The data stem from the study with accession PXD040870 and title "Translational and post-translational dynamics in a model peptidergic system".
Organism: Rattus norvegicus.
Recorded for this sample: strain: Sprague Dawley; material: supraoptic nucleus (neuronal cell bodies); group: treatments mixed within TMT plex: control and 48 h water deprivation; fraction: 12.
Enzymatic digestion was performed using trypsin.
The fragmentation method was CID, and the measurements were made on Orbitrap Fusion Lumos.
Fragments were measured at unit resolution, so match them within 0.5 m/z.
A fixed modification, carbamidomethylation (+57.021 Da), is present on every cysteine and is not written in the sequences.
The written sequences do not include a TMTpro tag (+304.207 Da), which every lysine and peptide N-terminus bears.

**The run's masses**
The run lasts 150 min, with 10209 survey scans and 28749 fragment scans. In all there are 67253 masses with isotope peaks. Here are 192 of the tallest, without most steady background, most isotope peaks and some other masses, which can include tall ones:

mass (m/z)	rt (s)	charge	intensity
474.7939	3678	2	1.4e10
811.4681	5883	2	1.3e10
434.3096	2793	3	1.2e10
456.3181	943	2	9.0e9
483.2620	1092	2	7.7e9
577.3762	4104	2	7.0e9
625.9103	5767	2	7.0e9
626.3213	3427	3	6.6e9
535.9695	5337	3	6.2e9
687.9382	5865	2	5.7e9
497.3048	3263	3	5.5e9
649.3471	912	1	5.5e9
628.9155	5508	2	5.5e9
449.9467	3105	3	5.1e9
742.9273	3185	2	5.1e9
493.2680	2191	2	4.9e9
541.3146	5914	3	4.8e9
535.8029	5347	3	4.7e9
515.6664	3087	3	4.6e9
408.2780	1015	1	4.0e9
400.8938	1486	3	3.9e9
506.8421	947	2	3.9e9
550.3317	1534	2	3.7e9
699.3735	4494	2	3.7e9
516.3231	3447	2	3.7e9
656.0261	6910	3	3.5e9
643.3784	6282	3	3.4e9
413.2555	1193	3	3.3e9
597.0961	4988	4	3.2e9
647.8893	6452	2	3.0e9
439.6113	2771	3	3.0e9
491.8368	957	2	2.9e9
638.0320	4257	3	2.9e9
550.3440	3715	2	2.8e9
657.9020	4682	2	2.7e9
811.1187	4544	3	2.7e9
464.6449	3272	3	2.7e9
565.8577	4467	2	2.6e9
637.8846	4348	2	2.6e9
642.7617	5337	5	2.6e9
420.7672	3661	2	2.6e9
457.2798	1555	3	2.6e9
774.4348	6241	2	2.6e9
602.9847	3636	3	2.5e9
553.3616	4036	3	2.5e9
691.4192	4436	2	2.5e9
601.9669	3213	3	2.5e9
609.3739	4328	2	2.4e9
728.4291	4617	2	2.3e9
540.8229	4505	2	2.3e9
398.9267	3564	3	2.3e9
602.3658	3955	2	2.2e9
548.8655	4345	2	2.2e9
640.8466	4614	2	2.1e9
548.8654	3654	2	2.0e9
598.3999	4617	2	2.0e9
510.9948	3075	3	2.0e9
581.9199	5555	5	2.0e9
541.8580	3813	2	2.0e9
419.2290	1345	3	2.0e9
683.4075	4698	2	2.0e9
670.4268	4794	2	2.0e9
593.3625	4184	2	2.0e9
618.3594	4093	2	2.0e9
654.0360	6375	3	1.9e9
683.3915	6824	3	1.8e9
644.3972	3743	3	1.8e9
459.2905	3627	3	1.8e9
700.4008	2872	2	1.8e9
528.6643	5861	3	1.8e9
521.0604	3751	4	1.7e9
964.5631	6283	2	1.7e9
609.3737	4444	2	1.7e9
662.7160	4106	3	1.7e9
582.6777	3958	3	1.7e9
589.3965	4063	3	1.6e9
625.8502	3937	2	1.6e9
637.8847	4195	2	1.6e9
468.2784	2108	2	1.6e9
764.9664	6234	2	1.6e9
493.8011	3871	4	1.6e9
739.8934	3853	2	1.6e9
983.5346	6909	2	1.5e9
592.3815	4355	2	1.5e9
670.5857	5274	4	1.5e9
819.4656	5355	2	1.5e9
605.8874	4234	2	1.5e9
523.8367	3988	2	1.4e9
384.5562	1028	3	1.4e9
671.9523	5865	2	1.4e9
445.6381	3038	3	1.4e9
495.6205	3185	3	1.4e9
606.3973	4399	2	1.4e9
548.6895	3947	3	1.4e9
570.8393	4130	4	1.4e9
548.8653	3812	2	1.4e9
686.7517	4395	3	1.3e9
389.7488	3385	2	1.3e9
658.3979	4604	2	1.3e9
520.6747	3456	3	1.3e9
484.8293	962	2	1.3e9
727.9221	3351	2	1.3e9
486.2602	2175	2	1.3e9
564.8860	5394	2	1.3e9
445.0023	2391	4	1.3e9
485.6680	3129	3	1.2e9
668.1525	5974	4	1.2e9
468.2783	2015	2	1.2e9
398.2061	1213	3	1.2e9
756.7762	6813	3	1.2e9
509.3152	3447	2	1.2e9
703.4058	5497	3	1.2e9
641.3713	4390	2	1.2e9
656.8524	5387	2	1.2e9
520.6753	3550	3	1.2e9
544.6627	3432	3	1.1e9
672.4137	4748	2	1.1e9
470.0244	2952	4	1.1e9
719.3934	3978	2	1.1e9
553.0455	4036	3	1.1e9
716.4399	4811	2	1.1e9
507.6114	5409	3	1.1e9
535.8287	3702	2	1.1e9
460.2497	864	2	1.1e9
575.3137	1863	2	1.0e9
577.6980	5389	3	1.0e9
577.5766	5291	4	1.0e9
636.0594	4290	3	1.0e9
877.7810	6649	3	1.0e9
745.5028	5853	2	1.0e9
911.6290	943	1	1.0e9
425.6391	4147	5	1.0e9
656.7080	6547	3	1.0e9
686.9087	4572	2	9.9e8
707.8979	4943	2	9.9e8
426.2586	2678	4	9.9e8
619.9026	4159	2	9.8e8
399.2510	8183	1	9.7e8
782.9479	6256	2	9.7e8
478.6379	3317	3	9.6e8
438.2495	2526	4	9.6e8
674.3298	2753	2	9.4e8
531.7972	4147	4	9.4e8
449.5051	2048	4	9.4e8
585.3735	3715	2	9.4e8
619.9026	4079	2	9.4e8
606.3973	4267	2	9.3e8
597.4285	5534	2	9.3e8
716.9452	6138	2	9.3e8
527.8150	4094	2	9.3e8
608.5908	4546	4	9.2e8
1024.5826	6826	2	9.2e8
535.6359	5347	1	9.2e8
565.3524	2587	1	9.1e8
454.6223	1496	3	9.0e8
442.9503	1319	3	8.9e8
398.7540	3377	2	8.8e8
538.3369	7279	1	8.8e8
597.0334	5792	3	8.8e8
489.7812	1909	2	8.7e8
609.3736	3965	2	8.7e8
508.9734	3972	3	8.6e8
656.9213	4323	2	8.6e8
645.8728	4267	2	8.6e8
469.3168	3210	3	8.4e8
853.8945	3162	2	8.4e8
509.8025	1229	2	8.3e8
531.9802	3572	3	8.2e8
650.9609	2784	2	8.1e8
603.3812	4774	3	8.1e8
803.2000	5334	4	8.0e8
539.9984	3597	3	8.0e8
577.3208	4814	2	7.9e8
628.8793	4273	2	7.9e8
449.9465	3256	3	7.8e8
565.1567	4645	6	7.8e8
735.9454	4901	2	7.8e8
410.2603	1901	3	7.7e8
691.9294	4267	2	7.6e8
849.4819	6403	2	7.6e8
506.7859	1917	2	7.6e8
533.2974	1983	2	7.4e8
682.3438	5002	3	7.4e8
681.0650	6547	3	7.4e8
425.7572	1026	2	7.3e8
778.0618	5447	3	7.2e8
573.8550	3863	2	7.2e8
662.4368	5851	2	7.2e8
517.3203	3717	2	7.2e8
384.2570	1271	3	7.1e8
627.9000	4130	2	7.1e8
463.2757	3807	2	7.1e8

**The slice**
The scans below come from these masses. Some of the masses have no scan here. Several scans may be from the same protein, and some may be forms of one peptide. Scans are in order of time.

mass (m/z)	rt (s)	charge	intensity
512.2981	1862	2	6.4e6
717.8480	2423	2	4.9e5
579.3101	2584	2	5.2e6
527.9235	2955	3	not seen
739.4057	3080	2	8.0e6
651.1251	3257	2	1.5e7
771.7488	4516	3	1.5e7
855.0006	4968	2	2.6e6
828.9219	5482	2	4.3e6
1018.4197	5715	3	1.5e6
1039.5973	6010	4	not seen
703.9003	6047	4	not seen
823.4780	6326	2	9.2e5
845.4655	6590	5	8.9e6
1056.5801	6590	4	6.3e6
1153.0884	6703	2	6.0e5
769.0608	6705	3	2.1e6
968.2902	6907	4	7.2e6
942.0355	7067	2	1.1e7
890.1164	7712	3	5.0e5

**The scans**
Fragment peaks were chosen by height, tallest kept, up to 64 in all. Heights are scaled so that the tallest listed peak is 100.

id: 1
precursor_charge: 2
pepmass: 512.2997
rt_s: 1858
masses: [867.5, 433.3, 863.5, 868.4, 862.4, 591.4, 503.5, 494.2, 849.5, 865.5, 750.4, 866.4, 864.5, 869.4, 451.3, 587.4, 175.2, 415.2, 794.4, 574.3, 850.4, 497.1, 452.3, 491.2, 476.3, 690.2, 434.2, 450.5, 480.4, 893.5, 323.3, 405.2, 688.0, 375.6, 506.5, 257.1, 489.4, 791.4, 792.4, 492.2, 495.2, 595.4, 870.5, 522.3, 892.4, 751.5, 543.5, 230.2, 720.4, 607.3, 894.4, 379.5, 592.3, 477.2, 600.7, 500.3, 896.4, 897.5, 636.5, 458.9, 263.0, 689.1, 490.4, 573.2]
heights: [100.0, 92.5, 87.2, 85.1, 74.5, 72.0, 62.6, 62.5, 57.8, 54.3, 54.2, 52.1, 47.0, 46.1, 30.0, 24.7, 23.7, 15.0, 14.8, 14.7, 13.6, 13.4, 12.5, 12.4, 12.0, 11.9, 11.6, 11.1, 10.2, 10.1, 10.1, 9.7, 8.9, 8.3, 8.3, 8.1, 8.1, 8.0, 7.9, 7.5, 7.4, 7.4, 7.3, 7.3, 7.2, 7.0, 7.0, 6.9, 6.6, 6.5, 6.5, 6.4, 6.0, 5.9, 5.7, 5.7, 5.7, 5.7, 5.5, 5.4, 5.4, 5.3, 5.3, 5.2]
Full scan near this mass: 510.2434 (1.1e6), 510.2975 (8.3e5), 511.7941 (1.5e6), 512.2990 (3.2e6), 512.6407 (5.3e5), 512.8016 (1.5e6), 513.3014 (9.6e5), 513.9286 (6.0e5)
Proposed peptides: no confident match

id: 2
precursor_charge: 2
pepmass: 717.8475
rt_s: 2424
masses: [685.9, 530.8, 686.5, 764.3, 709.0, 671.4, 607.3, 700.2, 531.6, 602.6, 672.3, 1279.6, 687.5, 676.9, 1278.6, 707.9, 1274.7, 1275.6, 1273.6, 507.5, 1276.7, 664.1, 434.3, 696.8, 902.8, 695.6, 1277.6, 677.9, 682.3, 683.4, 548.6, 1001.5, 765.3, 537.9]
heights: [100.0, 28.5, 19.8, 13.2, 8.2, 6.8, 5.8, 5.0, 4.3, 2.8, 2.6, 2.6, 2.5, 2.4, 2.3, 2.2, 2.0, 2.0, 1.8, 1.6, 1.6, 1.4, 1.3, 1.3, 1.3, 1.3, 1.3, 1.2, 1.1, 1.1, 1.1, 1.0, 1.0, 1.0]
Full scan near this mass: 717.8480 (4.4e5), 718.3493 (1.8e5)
Proposed peptides:
1) ENTDM(ox)TTFR (fairly high, 90%)
Source protein: GH3 domain containing (Ghdc, D3ZX06)
Labelled peaks:
  764.3 b4
  709.0 prec-H2O++
  671.4 y5
  672.3 y5 M+1
  765.3 b4 M+1

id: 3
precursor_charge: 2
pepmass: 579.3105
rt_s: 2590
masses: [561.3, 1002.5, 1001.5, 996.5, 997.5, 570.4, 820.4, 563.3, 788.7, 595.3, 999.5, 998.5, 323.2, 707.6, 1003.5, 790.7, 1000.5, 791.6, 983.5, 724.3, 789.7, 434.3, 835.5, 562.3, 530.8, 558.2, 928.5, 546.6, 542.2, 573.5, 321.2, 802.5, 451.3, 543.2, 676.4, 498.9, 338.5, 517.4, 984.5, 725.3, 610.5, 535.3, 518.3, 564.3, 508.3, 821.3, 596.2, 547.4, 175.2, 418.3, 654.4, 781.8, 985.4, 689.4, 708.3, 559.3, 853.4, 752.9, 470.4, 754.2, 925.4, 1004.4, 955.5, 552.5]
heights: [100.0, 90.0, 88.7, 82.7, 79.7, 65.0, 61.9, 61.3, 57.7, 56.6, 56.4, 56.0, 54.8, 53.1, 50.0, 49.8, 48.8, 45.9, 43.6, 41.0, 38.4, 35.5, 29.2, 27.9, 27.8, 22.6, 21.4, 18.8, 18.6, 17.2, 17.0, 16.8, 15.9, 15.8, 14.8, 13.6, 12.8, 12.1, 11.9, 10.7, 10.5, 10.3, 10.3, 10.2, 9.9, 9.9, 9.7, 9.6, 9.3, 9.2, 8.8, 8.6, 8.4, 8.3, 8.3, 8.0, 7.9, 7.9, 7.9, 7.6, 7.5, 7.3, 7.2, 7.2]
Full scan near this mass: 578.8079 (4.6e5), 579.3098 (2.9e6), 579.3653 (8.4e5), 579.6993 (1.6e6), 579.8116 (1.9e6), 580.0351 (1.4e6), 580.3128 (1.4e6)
Proposed peptides:
1) EEGSLYR (fairly high, 95%)
Source protein: Misato mitochondrial distribution and morphology regulator 1 (Msto1, A0A8I6AIT8)
Labelled peaks:
  570.4 prec-H2O++
  820.4 b5
  563.3 b2
  595.3 y5
  983.5 b6
  724.3 y6
  434.3 b1
  321.2 y2-NH3
  802.5 b5-H2O
  451.3 y3
  984.5 b6 M+1
  725.3 y6 M+1
  535.3 a2
  564.3 b2 M+1
  821.3 b5 M+1
  596.2 y5 M+1
  175.2 y1
  689.4 b4-H2O
  955.5 a6

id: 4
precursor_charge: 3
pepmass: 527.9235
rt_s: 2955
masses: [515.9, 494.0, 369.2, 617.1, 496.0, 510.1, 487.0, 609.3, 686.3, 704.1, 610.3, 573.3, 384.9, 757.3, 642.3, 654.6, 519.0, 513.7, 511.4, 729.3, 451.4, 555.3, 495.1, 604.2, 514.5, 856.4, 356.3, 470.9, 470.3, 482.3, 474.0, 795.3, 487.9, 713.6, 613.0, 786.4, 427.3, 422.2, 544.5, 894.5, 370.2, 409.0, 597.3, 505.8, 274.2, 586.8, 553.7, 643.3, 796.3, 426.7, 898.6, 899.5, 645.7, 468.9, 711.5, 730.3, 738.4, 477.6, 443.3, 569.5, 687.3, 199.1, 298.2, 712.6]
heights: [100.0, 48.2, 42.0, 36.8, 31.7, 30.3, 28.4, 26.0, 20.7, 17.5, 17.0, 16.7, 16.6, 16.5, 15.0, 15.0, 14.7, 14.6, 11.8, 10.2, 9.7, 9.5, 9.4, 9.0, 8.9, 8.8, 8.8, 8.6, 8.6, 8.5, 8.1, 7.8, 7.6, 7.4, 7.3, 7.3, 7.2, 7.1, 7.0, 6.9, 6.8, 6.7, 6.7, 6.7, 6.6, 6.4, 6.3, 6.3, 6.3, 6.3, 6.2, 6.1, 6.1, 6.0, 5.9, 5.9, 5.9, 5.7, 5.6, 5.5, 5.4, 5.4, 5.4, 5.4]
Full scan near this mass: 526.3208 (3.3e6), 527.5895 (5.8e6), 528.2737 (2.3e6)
Proposed peptides:
1) SYSSGGEDGYVR isolated at M+1 (high, 99%)
Source protein: Eukaryotic translation initiation factor 3 subunit I (Eif3i, B0BNA7)
Labelled peaks:
  487.0 b7++
  609.3 y5
  704.1 b11++
  642.3 b3
  654.6 b10++
  513.7 y10++
  729.3 b4
  555.3 b2
  470.3 y9++
  795.3 y7
  786.4 b5
  422.2 b6++
  274.2 y2
  643.3 b3 M+1
  426.7 y8++
  730.3 b4 M+1
  738.4 y6

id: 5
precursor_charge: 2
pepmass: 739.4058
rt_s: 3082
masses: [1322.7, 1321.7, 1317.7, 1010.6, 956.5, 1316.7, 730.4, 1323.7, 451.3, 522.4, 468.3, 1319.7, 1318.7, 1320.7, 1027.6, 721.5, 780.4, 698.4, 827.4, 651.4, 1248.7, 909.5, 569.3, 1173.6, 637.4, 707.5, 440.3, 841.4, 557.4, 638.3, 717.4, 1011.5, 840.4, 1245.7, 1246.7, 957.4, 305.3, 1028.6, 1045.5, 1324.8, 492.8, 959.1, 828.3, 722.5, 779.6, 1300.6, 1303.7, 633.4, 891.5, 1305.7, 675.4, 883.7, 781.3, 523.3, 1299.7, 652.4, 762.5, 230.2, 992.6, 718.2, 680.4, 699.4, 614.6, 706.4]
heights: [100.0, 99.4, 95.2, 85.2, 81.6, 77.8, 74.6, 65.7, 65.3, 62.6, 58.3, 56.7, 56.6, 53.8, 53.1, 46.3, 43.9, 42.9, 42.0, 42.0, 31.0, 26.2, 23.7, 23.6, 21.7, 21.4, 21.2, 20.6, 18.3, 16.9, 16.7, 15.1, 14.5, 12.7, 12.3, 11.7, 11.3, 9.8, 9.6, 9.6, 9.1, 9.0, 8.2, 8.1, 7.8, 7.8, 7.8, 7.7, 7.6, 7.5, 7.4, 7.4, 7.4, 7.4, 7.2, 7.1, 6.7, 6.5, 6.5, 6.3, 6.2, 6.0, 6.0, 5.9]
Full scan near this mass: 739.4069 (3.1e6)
Proposed peptides:
1) YTEEEAK (high, 99%)
Source protein: Cytochrome c-1 (Cyc1, D3ZFQ8)
Labelled peaks:
  1010.6 y6
  956.5 b5
  730.4 prec-H2O++
  451.3 y1
  522.4 y2
  468.3 b1
  1027.6 b6
  780.4 y4
  698.4 b3
  827.4 b4
  651.4 y3
  909.5 y5
  569.3 b2
  440.3 a1
  1011.5 y6 M+1
  957.4 b5 M+1
  1028.6 b6 M+1
  828.3 b4 M+1
  633.4 y3-H2O
  891.5 y5-H2O
  781.3 y4 M+1
  523.3 y2 M+1
  652.4 y3 M+1
  762.5 y4-H2O
  992.6 y6-H2O
  680.4 b3-H2O
  699.4 b3 M+1

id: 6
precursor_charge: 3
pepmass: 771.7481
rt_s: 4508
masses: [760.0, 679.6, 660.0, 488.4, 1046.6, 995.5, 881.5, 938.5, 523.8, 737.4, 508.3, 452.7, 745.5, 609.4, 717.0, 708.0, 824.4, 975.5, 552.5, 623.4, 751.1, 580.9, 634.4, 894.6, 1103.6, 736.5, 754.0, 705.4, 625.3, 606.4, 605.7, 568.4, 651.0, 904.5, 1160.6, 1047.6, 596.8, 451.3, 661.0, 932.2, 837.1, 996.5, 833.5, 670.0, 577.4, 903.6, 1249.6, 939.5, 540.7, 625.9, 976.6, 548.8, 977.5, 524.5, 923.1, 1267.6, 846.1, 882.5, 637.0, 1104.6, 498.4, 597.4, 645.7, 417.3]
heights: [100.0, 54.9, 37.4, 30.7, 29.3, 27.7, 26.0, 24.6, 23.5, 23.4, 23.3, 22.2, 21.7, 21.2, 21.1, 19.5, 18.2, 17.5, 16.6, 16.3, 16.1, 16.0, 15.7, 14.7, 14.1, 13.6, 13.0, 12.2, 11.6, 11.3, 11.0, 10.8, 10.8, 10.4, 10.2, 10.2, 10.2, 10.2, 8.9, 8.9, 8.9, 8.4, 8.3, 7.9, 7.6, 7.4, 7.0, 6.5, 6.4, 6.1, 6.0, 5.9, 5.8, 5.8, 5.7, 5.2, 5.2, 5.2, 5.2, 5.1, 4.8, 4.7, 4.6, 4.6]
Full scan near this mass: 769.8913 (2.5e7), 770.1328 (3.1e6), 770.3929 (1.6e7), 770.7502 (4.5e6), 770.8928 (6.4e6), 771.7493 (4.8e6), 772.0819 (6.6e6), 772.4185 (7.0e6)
Proposed peptides:
1) TSIVQAAAGGGTGGGSNN(deam)GK (high, 98%)
Source protein: PDZ and LIM domain protein 7 (Pdlim7, Q9Z1Z9)
Labelled peaks:
  679.6 b13-H2O++
  660.0 b12++
  488.4 b7++
  1046.6 b8
  995.5 y8
  881.5 y6
  938.5 y7
  737.4 y4
  508.3 y2
  745.5 b15++
  609.4 b11++
  717.0 b14++
  708.0 b14-H2O++
  824.4 y5
  975.5 b7
  623.4 y3
  580.9 b10++
  634.4 y12++
  894.6 b18-H2O++
  1103.6 b9
  736.5 b15-H2O++
  705.4 b4 or y14++
  625.3 y12-H2O++
  606.4 b3 or y3-NH3
  605.7 y11++
  568.4 y10-H2O++
  651.0 b12-H2O++
  904.5 b6
  1160.6 b10
  1047.6 b8 M+1
  451.3 y1
  932.2 b19++
  837.1 b17-H2O++
  996.5 y8 M+1
  833.5 b5
  670.0 y13++
  577.4 y10++
  903.6 b18++
  1249.6 y12-H2O
  939.5 y7 M+1
  976.6 b7 M+1
  548.8 y9++
  923.1 b19-H2O++
  1267.6 y12
  882.5 y6 M+1
  1104.6 b9 M+1
  498.4 y8++

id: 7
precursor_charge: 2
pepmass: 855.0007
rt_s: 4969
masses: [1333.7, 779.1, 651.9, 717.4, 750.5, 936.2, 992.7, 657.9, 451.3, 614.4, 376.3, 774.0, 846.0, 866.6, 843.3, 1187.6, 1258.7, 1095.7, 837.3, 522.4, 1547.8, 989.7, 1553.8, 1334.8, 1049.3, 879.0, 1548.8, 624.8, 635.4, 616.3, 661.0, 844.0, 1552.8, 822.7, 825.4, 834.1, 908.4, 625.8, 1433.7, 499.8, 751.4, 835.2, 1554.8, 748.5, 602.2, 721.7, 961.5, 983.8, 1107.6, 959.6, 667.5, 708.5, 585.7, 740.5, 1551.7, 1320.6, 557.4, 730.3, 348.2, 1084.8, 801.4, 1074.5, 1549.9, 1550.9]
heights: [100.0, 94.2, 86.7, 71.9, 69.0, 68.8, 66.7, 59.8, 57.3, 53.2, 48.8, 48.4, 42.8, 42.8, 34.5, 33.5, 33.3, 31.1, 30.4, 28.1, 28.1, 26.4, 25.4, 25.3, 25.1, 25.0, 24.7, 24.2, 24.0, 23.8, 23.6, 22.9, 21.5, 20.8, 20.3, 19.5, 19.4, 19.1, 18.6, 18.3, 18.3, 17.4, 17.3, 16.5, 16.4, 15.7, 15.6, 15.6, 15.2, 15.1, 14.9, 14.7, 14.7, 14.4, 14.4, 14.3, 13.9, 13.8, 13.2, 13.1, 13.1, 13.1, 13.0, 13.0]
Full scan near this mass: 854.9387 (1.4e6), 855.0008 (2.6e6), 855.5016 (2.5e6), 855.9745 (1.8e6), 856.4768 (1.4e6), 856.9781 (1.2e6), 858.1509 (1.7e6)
Proposed peptides:
1) APEQACLLAK (high, 99%)
Source protein: 14-3-3 protein eta (Ywhah, P68511)
Labelled peaks:
  1333.7 y9
  451.3 y1
  376.3 b1
  846.0 prec-H2O++
  1187.6 b8
  1258.7 b9
  522.4 y2
  1334.8 y9 M+1
  635.4 y3
  908.4 y5
  748.5 y4
  602.2 b3
  961.5 b6
  1107.6 y7
  667.5 y9++
  730.3 b4
  348.2 a1
  801.4 b5
  1074.5 b7

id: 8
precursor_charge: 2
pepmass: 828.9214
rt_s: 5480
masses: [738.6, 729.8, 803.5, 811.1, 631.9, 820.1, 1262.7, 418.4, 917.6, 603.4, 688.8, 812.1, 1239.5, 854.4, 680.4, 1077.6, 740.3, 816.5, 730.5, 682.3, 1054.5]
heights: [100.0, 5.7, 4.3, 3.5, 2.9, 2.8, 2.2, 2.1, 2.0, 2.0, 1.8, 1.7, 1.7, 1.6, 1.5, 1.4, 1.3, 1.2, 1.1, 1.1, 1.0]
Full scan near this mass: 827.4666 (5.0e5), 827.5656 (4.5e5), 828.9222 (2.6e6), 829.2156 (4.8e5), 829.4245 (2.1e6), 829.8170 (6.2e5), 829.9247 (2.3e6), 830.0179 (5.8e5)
Proposed peptides:
1) LGQSLNCNANVY (fairly high, 90%)
Source protein: T-kininogen 2 (P08932) (or a close relative)
Labelled peaks:
  803.5 b5
  820.1 prec-H2O++
  1262.7 b9
  418.4 b1
  917.6 b6
  603.4 b3
  1077.6 b7

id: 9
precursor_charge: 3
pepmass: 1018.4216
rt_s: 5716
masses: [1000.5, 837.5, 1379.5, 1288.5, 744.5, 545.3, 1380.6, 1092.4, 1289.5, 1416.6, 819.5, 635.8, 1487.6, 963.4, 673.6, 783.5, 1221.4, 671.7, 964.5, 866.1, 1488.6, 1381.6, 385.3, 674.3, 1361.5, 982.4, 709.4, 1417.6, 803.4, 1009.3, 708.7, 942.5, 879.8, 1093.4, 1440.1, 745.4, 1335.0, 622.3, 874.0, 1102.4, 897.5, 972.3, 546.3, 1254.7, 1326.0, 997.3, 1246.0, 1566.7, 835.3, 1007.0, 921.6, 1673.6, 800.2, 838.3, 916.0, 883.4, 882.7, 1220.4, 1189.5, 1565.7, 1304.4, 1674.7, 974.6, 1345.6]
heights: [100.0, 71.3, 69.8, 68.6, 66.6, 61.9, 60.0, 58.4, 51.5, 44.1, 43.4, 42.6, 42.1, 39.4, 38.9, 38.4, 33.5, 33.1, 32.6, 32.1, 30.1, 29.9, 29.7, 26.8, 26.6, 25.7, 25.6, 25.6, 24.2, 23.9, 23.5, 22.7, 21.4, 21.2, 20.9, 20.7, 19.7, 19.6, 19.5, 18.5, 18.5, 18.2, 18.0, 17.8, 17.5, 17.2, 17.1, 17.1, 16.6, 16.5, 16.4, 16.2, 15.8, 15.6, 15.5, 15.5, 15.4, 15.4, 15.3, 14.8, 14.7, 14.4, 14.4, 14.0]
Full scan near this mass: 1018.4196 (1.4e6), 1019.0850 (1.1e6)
Proposed peptides:
1) MDACCCSVGAAWGTEECEECPLR isolated at M+1 (high, 99%)
Source protein: Fibrillin-1 (Fbn1, A6HPX0)
Labelled peaks:
  837.5 b12++
  1379.5 y11
  1288.5 b8
  744.5 b11++
  545.3 y4
  1380.6 y11 M+1
  1092.4 y8
  1289.5 b8 M+1
  1416.6 b10
  1487.6 b11
  963.4 y7
  783.5 y12++
  1221.4 y9
  866.1 b13++
  1488.6 b11 M+1
  385.3 y3
  674.3 y5
  1361.5 y11-H2O
  1417.6 b10 M+1
  803.4 y6
  1093.4 y8 M+1
  1335.0 b20++
  622.3 b3
  874.0 y15-H2O++
  1102.4 b6
  546.3 y4 M+1
  1254.7 b19++
  1566.7 y12 M+1
  1673.6 b12
  882.7 y15++
  1189.5 b7
  1565.7 y12
  1304.4 y10-H2O
  1674.7 b12 M+1
  1345.6 b9

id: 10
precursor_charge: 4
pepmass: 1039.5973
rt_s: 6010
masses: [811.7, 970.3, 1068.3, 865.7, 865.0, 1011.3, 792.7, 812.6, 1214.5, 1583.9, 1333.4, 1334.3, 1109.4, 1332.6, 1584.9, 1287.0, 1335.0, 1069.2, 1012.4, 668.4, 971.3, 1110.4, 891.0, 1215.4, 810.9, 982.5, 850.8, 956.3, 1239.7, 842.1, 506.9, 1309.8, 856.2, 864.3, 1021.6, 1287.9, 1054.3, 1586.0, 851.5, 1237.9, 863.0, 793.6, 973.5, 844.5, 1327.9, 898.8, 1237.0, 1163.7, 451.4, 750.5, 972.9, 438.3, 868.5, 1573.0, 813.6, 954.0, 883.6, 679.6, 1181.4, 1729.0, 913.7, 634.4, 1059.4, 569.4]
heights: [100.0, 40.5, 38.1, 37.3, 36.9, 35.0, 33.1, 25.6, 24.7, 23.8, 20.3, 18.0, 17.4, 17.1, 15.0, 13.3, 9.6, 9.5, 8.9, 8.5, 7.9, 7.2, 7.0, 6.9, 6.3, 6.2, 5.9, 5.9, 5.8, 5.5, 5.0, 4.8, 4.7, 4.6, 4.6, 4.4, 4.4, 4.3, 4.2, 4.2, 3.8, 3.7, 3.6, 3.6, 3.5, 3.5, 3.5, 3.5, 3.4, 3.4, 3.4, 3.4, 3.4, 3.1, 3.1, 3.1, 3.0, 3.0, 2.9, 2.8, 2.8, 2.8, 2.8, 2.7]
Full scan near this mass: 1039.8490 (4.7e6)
Proposed peptides:
1) TYVSLNQEGKPLPVPQLVPETEDEKK (high, 99%)
Source protein: Cytosolic acyl coenzyme A thioester hydrolase (Acot7, Q64559)
Labelled peaks:
  970.3 b12++
  1068.3 b14++
  865.0 b10++
  1011.3 y12++
  792.7 y8++
  1214.5 y16++
  1583.9 y8
  1109.4 y14++
  1584.9 y8 M+1
  1287.0 b18++
  1335.0 b19++
  668.4 b3
  982.5 b6
  842.1 y9++
  506.9 y3++
  451.4 y1
  868.5 b5
  883.6 y2
  1729.0 b10
  913.7 b11++
  569.4 b2

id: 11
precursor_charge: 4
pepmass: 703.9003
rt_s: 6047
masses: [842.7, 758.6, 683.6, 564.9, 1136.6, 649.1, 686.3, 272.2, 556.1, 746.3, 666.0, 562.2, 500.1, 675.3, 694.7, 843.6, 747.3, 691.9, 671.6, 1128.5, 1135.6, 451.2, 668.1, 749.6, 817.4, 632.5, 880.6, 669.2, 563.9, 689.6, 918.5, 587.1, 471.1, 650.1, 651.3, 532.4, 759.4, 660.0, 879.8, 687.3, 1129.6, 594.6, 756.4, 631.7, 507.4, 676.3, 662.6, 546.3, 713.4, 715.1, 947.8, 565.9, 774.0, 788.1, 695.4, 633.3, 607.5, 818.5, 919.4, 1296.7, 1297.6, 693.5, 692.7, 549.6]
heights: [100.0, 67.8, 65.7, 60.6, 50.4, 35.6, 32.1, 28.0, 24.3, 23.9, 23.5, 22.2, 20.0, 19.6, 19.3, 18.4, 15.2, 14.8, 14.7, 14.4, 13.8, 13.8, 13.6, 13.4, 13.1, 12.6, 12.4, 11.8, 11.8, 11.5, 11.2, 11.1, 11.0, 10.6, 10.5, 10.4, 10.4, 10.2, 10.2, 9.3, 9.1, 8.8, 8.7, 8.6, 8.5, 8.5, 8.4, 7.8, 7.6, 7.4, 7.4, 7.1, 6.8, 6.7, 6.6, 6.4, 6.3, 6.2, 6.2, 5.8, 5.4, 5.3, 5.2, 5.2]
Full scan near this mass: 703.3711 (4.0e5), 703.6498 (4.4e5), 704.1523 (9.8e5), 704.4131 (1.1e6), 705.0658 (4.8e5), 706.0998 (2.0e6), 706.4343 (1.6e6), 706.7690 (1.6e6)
Proposed peptides:
1) KYLLSQSSPAPLTAAEEELR isolated at M+1 (high, 99%)
Source protein: Twinfilin-1 (Twf1, Q5RJR2)
Labelled peaks:
  842.7 b10++
  758.6 b8++
  683.6 y13-H2O++
  564.9 y10++
  649.1 y12++
  746.3 y6
  675.3 y5
  671.6 b6++
  1128.5 y10
  817.4 y7
  563.9 b4++
  918.5 y8
  1129.6 y10 M+1
  507.4 b3++
  676.3 y5 M+1
  546.3 y4
  715.1 b7++
  607.5 b5++
  818.5 y7 M+1
  919.4 y8 M+1
  1296.7 y12
  1297.6 y12 M+1

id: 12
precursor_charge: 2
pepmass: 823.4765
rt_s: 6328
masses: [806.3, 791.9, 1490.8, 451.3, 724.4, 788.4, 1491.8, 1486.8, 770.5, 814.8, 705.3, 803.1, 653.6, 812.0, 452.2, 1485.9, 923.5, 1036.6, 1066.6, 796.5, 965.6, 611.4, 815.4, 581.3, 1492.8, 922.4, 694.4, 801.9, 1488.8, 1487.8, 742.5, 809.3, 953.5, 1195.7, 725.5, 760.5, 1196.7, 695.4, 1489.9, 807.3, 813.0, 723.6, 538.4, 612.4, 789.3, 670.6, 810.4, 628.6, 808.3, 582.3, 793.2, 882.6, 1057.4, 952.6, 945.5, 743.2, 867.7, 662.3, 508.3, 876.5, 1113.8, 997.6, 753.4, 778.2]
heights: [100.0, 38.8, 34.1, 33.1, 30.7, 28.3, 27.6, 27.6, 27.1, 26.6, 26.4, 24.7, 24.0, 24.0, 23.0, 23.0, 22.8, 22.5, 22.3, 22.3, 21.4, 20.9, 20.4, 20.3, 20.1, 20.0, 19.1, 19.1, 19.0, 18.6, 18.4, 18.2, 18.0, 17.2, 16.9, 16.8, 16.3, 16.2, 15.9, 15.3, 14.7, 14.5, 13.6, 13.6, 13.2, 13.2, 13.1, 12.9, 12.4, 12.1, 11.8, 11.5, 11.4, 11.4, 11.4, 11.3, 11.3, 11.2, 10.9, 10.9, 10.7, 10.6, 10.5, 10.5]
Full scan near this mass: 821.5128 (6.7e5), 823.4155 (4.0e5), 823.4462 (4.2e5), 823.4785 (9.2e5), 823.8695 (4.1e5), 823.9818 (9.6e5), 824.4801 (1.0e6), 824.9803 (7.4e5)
Proposed peptides:
1) FEIEVLCK (high, 98%)
Source protein: CCR4-NOT transcription complex, subunit 1 (Cnot1, G3V7M0)
Labelled peaks:
  451.3 y1
  724.4 y3
  452.2 b1
  611.4 y2
  581.3 b2
  922.4 b5
  694.4 b3
  1195.7 b7
  725.5 y3 M+1
  1196.7 b7 M+1
  952.6 y5

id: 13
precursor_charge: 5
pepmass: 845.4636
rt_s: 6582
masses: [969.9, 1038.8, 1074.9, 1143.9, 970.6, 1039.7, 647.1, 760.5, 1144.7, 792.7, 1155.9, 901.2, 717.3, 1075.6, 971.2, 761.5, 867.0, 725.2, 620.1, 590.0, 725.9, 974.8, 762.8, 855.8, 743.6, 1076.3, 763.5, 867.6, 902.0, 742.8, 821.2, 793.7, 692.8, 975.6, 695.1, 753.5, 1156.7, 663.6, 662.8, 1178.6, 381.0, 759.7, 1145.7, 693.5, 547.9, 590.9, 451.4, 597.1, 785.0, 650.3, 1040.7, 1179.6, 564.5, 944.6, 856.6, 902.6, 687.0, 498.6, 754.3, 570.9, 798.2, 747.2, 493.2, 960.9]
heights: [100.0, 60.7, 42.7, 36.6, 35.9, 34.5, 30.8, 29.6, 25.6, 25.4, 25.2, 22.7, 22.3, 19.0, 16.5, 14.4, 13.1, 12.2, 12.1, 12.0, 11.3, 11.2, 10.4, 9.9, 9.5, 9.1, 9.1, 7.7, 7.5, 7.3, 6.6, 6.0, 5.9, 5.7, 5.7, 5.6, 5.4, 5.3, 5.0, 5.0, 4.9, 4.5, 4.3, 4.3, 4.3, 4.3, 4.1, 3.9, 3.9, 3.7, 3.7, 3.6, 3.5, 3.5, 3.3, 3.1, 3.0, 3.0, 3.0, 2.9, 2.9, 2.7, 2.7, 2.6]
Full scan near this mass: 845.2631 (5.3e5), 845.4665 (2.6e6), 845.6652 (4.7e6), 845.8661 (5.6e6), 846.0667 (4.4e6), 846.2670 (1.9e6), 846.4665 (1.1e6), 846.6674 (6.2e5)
Proposed peptides:
1) KTEEDLCVGCFQPIPMDSSDLKPVLK (high, 99%)
Source protein: T-kininogen 2 (P08932) (or a close relative)
Labelled peaks:
  969.9 y12++
  1038.8 b12++
  1074.9 y14++
  1143.9 b14++
  760.5 y4
  792.7 b8++
  901.2 b10++
  761.5 y4 M+1
  974.8 b11++
  855.8 y10++
  663.6 y3
  451.4 y1
  564.5 y2

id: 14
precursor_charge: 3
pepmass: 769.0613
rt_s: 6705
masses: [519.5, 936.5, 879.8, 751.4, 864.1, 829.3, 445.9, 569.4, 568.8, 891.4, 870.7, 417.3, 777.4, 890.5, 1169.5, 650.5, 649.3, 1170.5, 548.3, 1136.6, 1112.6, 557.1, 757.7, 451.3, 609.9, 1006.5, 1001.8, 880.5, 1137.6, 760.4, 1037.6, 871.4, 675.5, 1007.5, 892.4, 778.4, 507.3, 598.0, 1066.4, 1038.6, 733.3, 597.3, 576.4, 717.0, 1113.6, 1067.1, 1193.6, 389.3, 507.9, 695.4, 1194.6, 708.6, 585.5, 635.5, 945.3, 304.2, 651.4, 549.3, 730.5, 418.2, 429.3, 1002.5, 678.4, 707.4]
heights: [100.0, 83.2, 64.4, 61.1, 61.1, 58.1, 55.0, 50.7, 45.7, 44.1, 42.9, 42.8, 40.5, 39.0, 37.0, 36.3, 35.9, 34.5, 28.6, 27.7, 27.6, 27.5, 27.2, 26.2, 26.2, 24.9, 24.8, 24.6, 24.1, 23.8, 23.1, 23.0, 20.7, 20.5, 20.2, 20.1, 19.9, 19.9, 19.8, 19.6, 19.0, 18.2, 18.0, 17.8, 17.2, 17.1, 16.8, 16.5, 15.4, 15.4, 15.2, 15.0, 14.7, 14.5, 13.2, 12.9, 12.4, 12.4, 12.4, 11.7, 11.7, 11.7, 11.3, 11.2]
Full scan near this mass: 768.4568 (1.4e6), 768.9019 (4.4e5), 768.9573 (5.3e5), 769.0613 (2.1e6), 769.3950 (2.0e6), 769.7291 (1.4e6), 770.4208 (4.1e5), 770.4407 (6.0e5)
Proposed peptides:
1) MQGGVLFVYDNQTMLER (high, 99%)
Source protein: AMP deaminase 3 (Ampd3, O09178)
Labelled peaks:
  879.8 b13++
  829.3 b12++
  568.8 b8++
  891.4 y7
  417.3 y3
  777.4 y6 or b5
  890.5 b6
  1169.5 y9
  650.5 b9++
  649.3 y5
  1170.5 y9 M+1
  548.3 y4
  1136.6 b8
  1006.5 y8
  1001.8 b15++
  1137.6 b8 M+1
  760.4 b5-NH3 or y6-NH3
  1037.6 b7
  871.4 y15++
  892.4 y7 M+1
  1066.4 b16++
  576.4 y9-H2O++
  389.3 y6++ or b5++
  708.6 y11++
  585.5 y9++
  945.3 b14++
  304.2 y2
  549.3 y4 M+1
  418.2 y3 M+1
  678.4 b4

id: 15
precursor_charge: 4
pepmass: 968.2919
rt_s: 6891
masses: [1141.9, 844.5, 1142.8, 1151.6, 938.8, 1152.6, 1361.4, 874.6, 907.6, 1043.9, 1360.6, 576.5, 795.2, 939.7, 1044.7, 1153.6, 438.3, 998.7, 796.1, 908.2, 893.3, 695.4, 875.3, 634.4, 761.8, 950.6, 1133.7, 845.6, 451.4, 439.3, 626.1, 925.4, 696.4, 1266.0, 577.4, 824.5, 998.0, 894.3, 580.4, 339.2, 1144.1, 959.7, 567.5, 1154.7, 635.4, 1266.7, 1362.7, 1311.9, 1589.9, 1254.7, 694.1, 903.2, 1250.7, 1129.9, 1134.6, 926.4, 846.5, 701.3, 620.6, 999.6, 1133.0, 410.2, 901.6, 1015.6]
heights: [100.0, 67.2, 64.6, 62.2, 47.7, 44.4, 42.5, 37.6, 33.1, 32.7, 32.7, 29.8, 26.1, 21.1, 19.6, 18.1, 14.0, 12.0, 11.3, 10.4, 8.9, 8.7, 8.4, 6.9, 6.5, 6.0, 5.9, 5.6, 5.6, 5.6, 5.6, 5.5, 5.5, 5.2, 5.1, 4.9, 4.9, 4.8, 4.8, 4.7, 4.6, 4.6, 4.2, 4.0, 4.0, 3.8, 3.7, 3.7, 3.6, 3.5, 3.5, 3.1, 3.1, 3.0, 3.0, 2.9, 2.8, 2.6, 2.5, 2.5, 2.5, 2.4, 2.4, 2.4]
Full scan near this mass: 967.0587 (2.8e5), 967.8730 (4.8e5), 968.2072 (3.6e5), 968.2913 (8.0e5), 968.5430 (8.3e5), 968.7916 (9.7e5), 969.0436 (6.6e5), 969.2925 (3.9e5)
Proposed peptides:
1) FTYVSLNQEGKPLPVPQLVPETEDEK (high, 99%)
Source protein: Cytosolic acyl coenzyme A thioester hydrolase (Acot7, Q64559)
Labelled peaks:
  1141.9 b15++
  844.5 y12++
  1151.6 y7
  938.8 b11++
  1152.6 y7 M+1
  1043.9 b13++
  1360.6 b19++
  576.5 y7++
  795.2 y11++
  893.3 y13++
  695.4 y3
  451.4 y1
  925.4 y5
  824.5 y4
  580.4 y2
  1250.7 y8
  926.4 y5 M+1
  1015.6 b6

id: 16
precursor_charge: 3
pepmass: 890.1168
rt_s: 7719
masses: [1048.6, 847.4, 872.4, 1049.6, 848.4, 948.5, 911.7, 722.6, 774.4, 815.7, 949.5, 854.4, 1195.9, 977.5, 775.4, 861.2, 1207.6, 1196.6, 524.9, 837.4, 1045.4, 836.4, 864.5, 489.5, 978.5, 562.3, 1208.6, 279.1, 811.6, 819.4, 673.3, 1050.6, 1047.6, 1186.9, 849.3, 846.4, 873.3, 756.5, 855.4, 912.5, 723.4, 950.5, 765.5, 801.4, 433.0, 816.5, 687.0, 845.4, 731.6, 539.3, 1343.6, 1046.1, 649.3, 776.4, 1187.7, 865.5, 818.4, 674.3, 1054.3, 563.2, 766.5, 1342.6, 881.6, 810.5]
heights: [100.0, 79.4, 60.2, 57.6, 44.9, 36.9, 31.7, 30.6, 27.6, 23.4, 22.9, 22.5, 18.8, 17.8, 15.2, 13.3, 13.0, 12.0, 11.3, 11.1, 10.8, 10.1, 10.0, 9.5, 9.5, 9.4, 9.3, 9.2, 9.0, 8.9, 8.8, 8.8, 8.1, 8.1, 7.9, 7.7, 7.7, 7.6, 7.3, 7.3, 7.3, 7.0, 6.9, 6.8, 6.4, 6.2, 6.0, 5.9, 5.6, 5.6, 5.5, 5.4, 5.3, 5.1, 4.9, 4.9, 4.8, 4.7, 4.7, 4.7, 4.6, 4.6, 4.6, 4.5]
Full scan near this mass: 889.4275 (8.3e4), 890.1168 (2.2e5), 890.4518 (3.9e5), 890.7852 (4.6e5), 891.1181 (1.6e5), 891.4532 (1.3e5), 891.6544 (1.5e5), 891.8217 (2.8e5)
Proposed peptides:
1) AYPEVLAPGSTACVTPTSPWPY (high, 99%)
Source protein: GH3 domain containing (Ghdc, D3ZX06)
Labelled peaks:
  1048.6 b7
  847.4 y7
  1049.6 b7 M+1
  848.4 y7 M+1
  948.5 y8
  911.7 b15++
  722.6 b12-H2O++
  949.5 y8 M+1
  1195.9 b20++
  977.5 b6
  861.2 b14++
  1207.6 y10
  524.9 b7++
  864.5 b5
  489.5 b6++
  978.5 b6 M+1
  562.3 y4
  1208.6 y10 M+1
  279.1 y2
  811.6 b13++
  1047.6 y9
  765.5 b4
  687.0 b11-H2O++
  731.6 b12++
  539.3 b2
  649.3 y5
  865.5 b5 M+1
  1054.3 b18++
  563.2 y4 M+1

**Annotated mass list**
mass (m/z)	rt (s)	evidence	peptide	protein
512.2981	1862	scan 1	unknown	-
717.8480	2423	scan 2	ENTDM(ox)TTFR	Ghdc
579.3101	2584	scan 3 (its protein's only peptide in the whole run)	EEGSLYR	Msto1 (rests on one peptide)
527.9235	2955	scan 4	SYSSGGEDGYVR isolated at M+1	Eif3i
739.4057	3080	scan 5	YTEEEAK	Cyc1
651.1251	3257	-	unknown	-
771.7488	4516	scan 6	TSIVQAAAGGGTGGGSNN(deam)GK	Pdlim7
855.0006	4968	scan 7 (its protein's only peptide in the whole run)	APEQACLLAK	Ywhah (rests on one peptide)
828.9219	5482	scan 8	LGQSLNCNANVY	T-kininogen 2 (P08932) (or a close relative)
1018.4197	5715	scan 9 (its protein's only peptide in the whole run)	MDACCCSVGAAWGTEECEECPLR isolated at M+1	Fbn1 (rests on one peptide)
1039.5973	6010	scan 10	TYVSLNQEGKPLPVPQLVPETEDEKK	Acot7
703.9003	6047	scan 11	KYLLSQSSPAPLTAAEEELR isolated at M+1	Twf1
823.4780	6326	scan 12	FEIEVLCK	Cnot1
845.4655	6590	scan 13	KTEEDLCVGCFQPIPMDSSDLKPVLK	T-kininogen 2 (P08932) (or a close relative)
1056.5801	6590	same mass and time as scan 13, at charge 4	KTEEDLCVGCFQPIPMDSSDLKPVLK	T-kininogen 2 (P08932) (or a close relative)
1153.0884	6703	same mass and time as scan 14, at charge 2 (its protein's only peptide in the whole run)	MQGGVLFVYDNQTMLER	Ampd3 (rests on one peptide)
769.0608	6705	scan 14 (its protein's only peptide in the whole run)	MQGGVLFVYDNQTMLER	Ampd3 (rests on one peptide)
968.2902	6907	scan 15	FTYVSLNQEGKPLPVPQLVPETEDEK	Acot7
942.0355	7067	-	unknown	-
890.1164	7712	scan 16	AYPEVLAPGSTACVTPTSPWPY	Ghdc

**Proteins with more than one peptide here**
- Scans 2 and 16: 2 peptides of GH3 domain containing (Ghdc, D3ZX06). These scans cover residues 86-94 and 140-161 of its 527 residues.
- Scans 8 and 13: 2 peptides of T-kininogen 2 (P08932). These scans cover residues 135-160 and 344-355 of its 430 residues. Each could also come from a close relative.
- Scans 10 and 15: 2 peptides of Cytosolic acyl coenzyme A thioester hydrolase (Acot7, Q64559). These scans cover residues 331-357 of its 381 residues.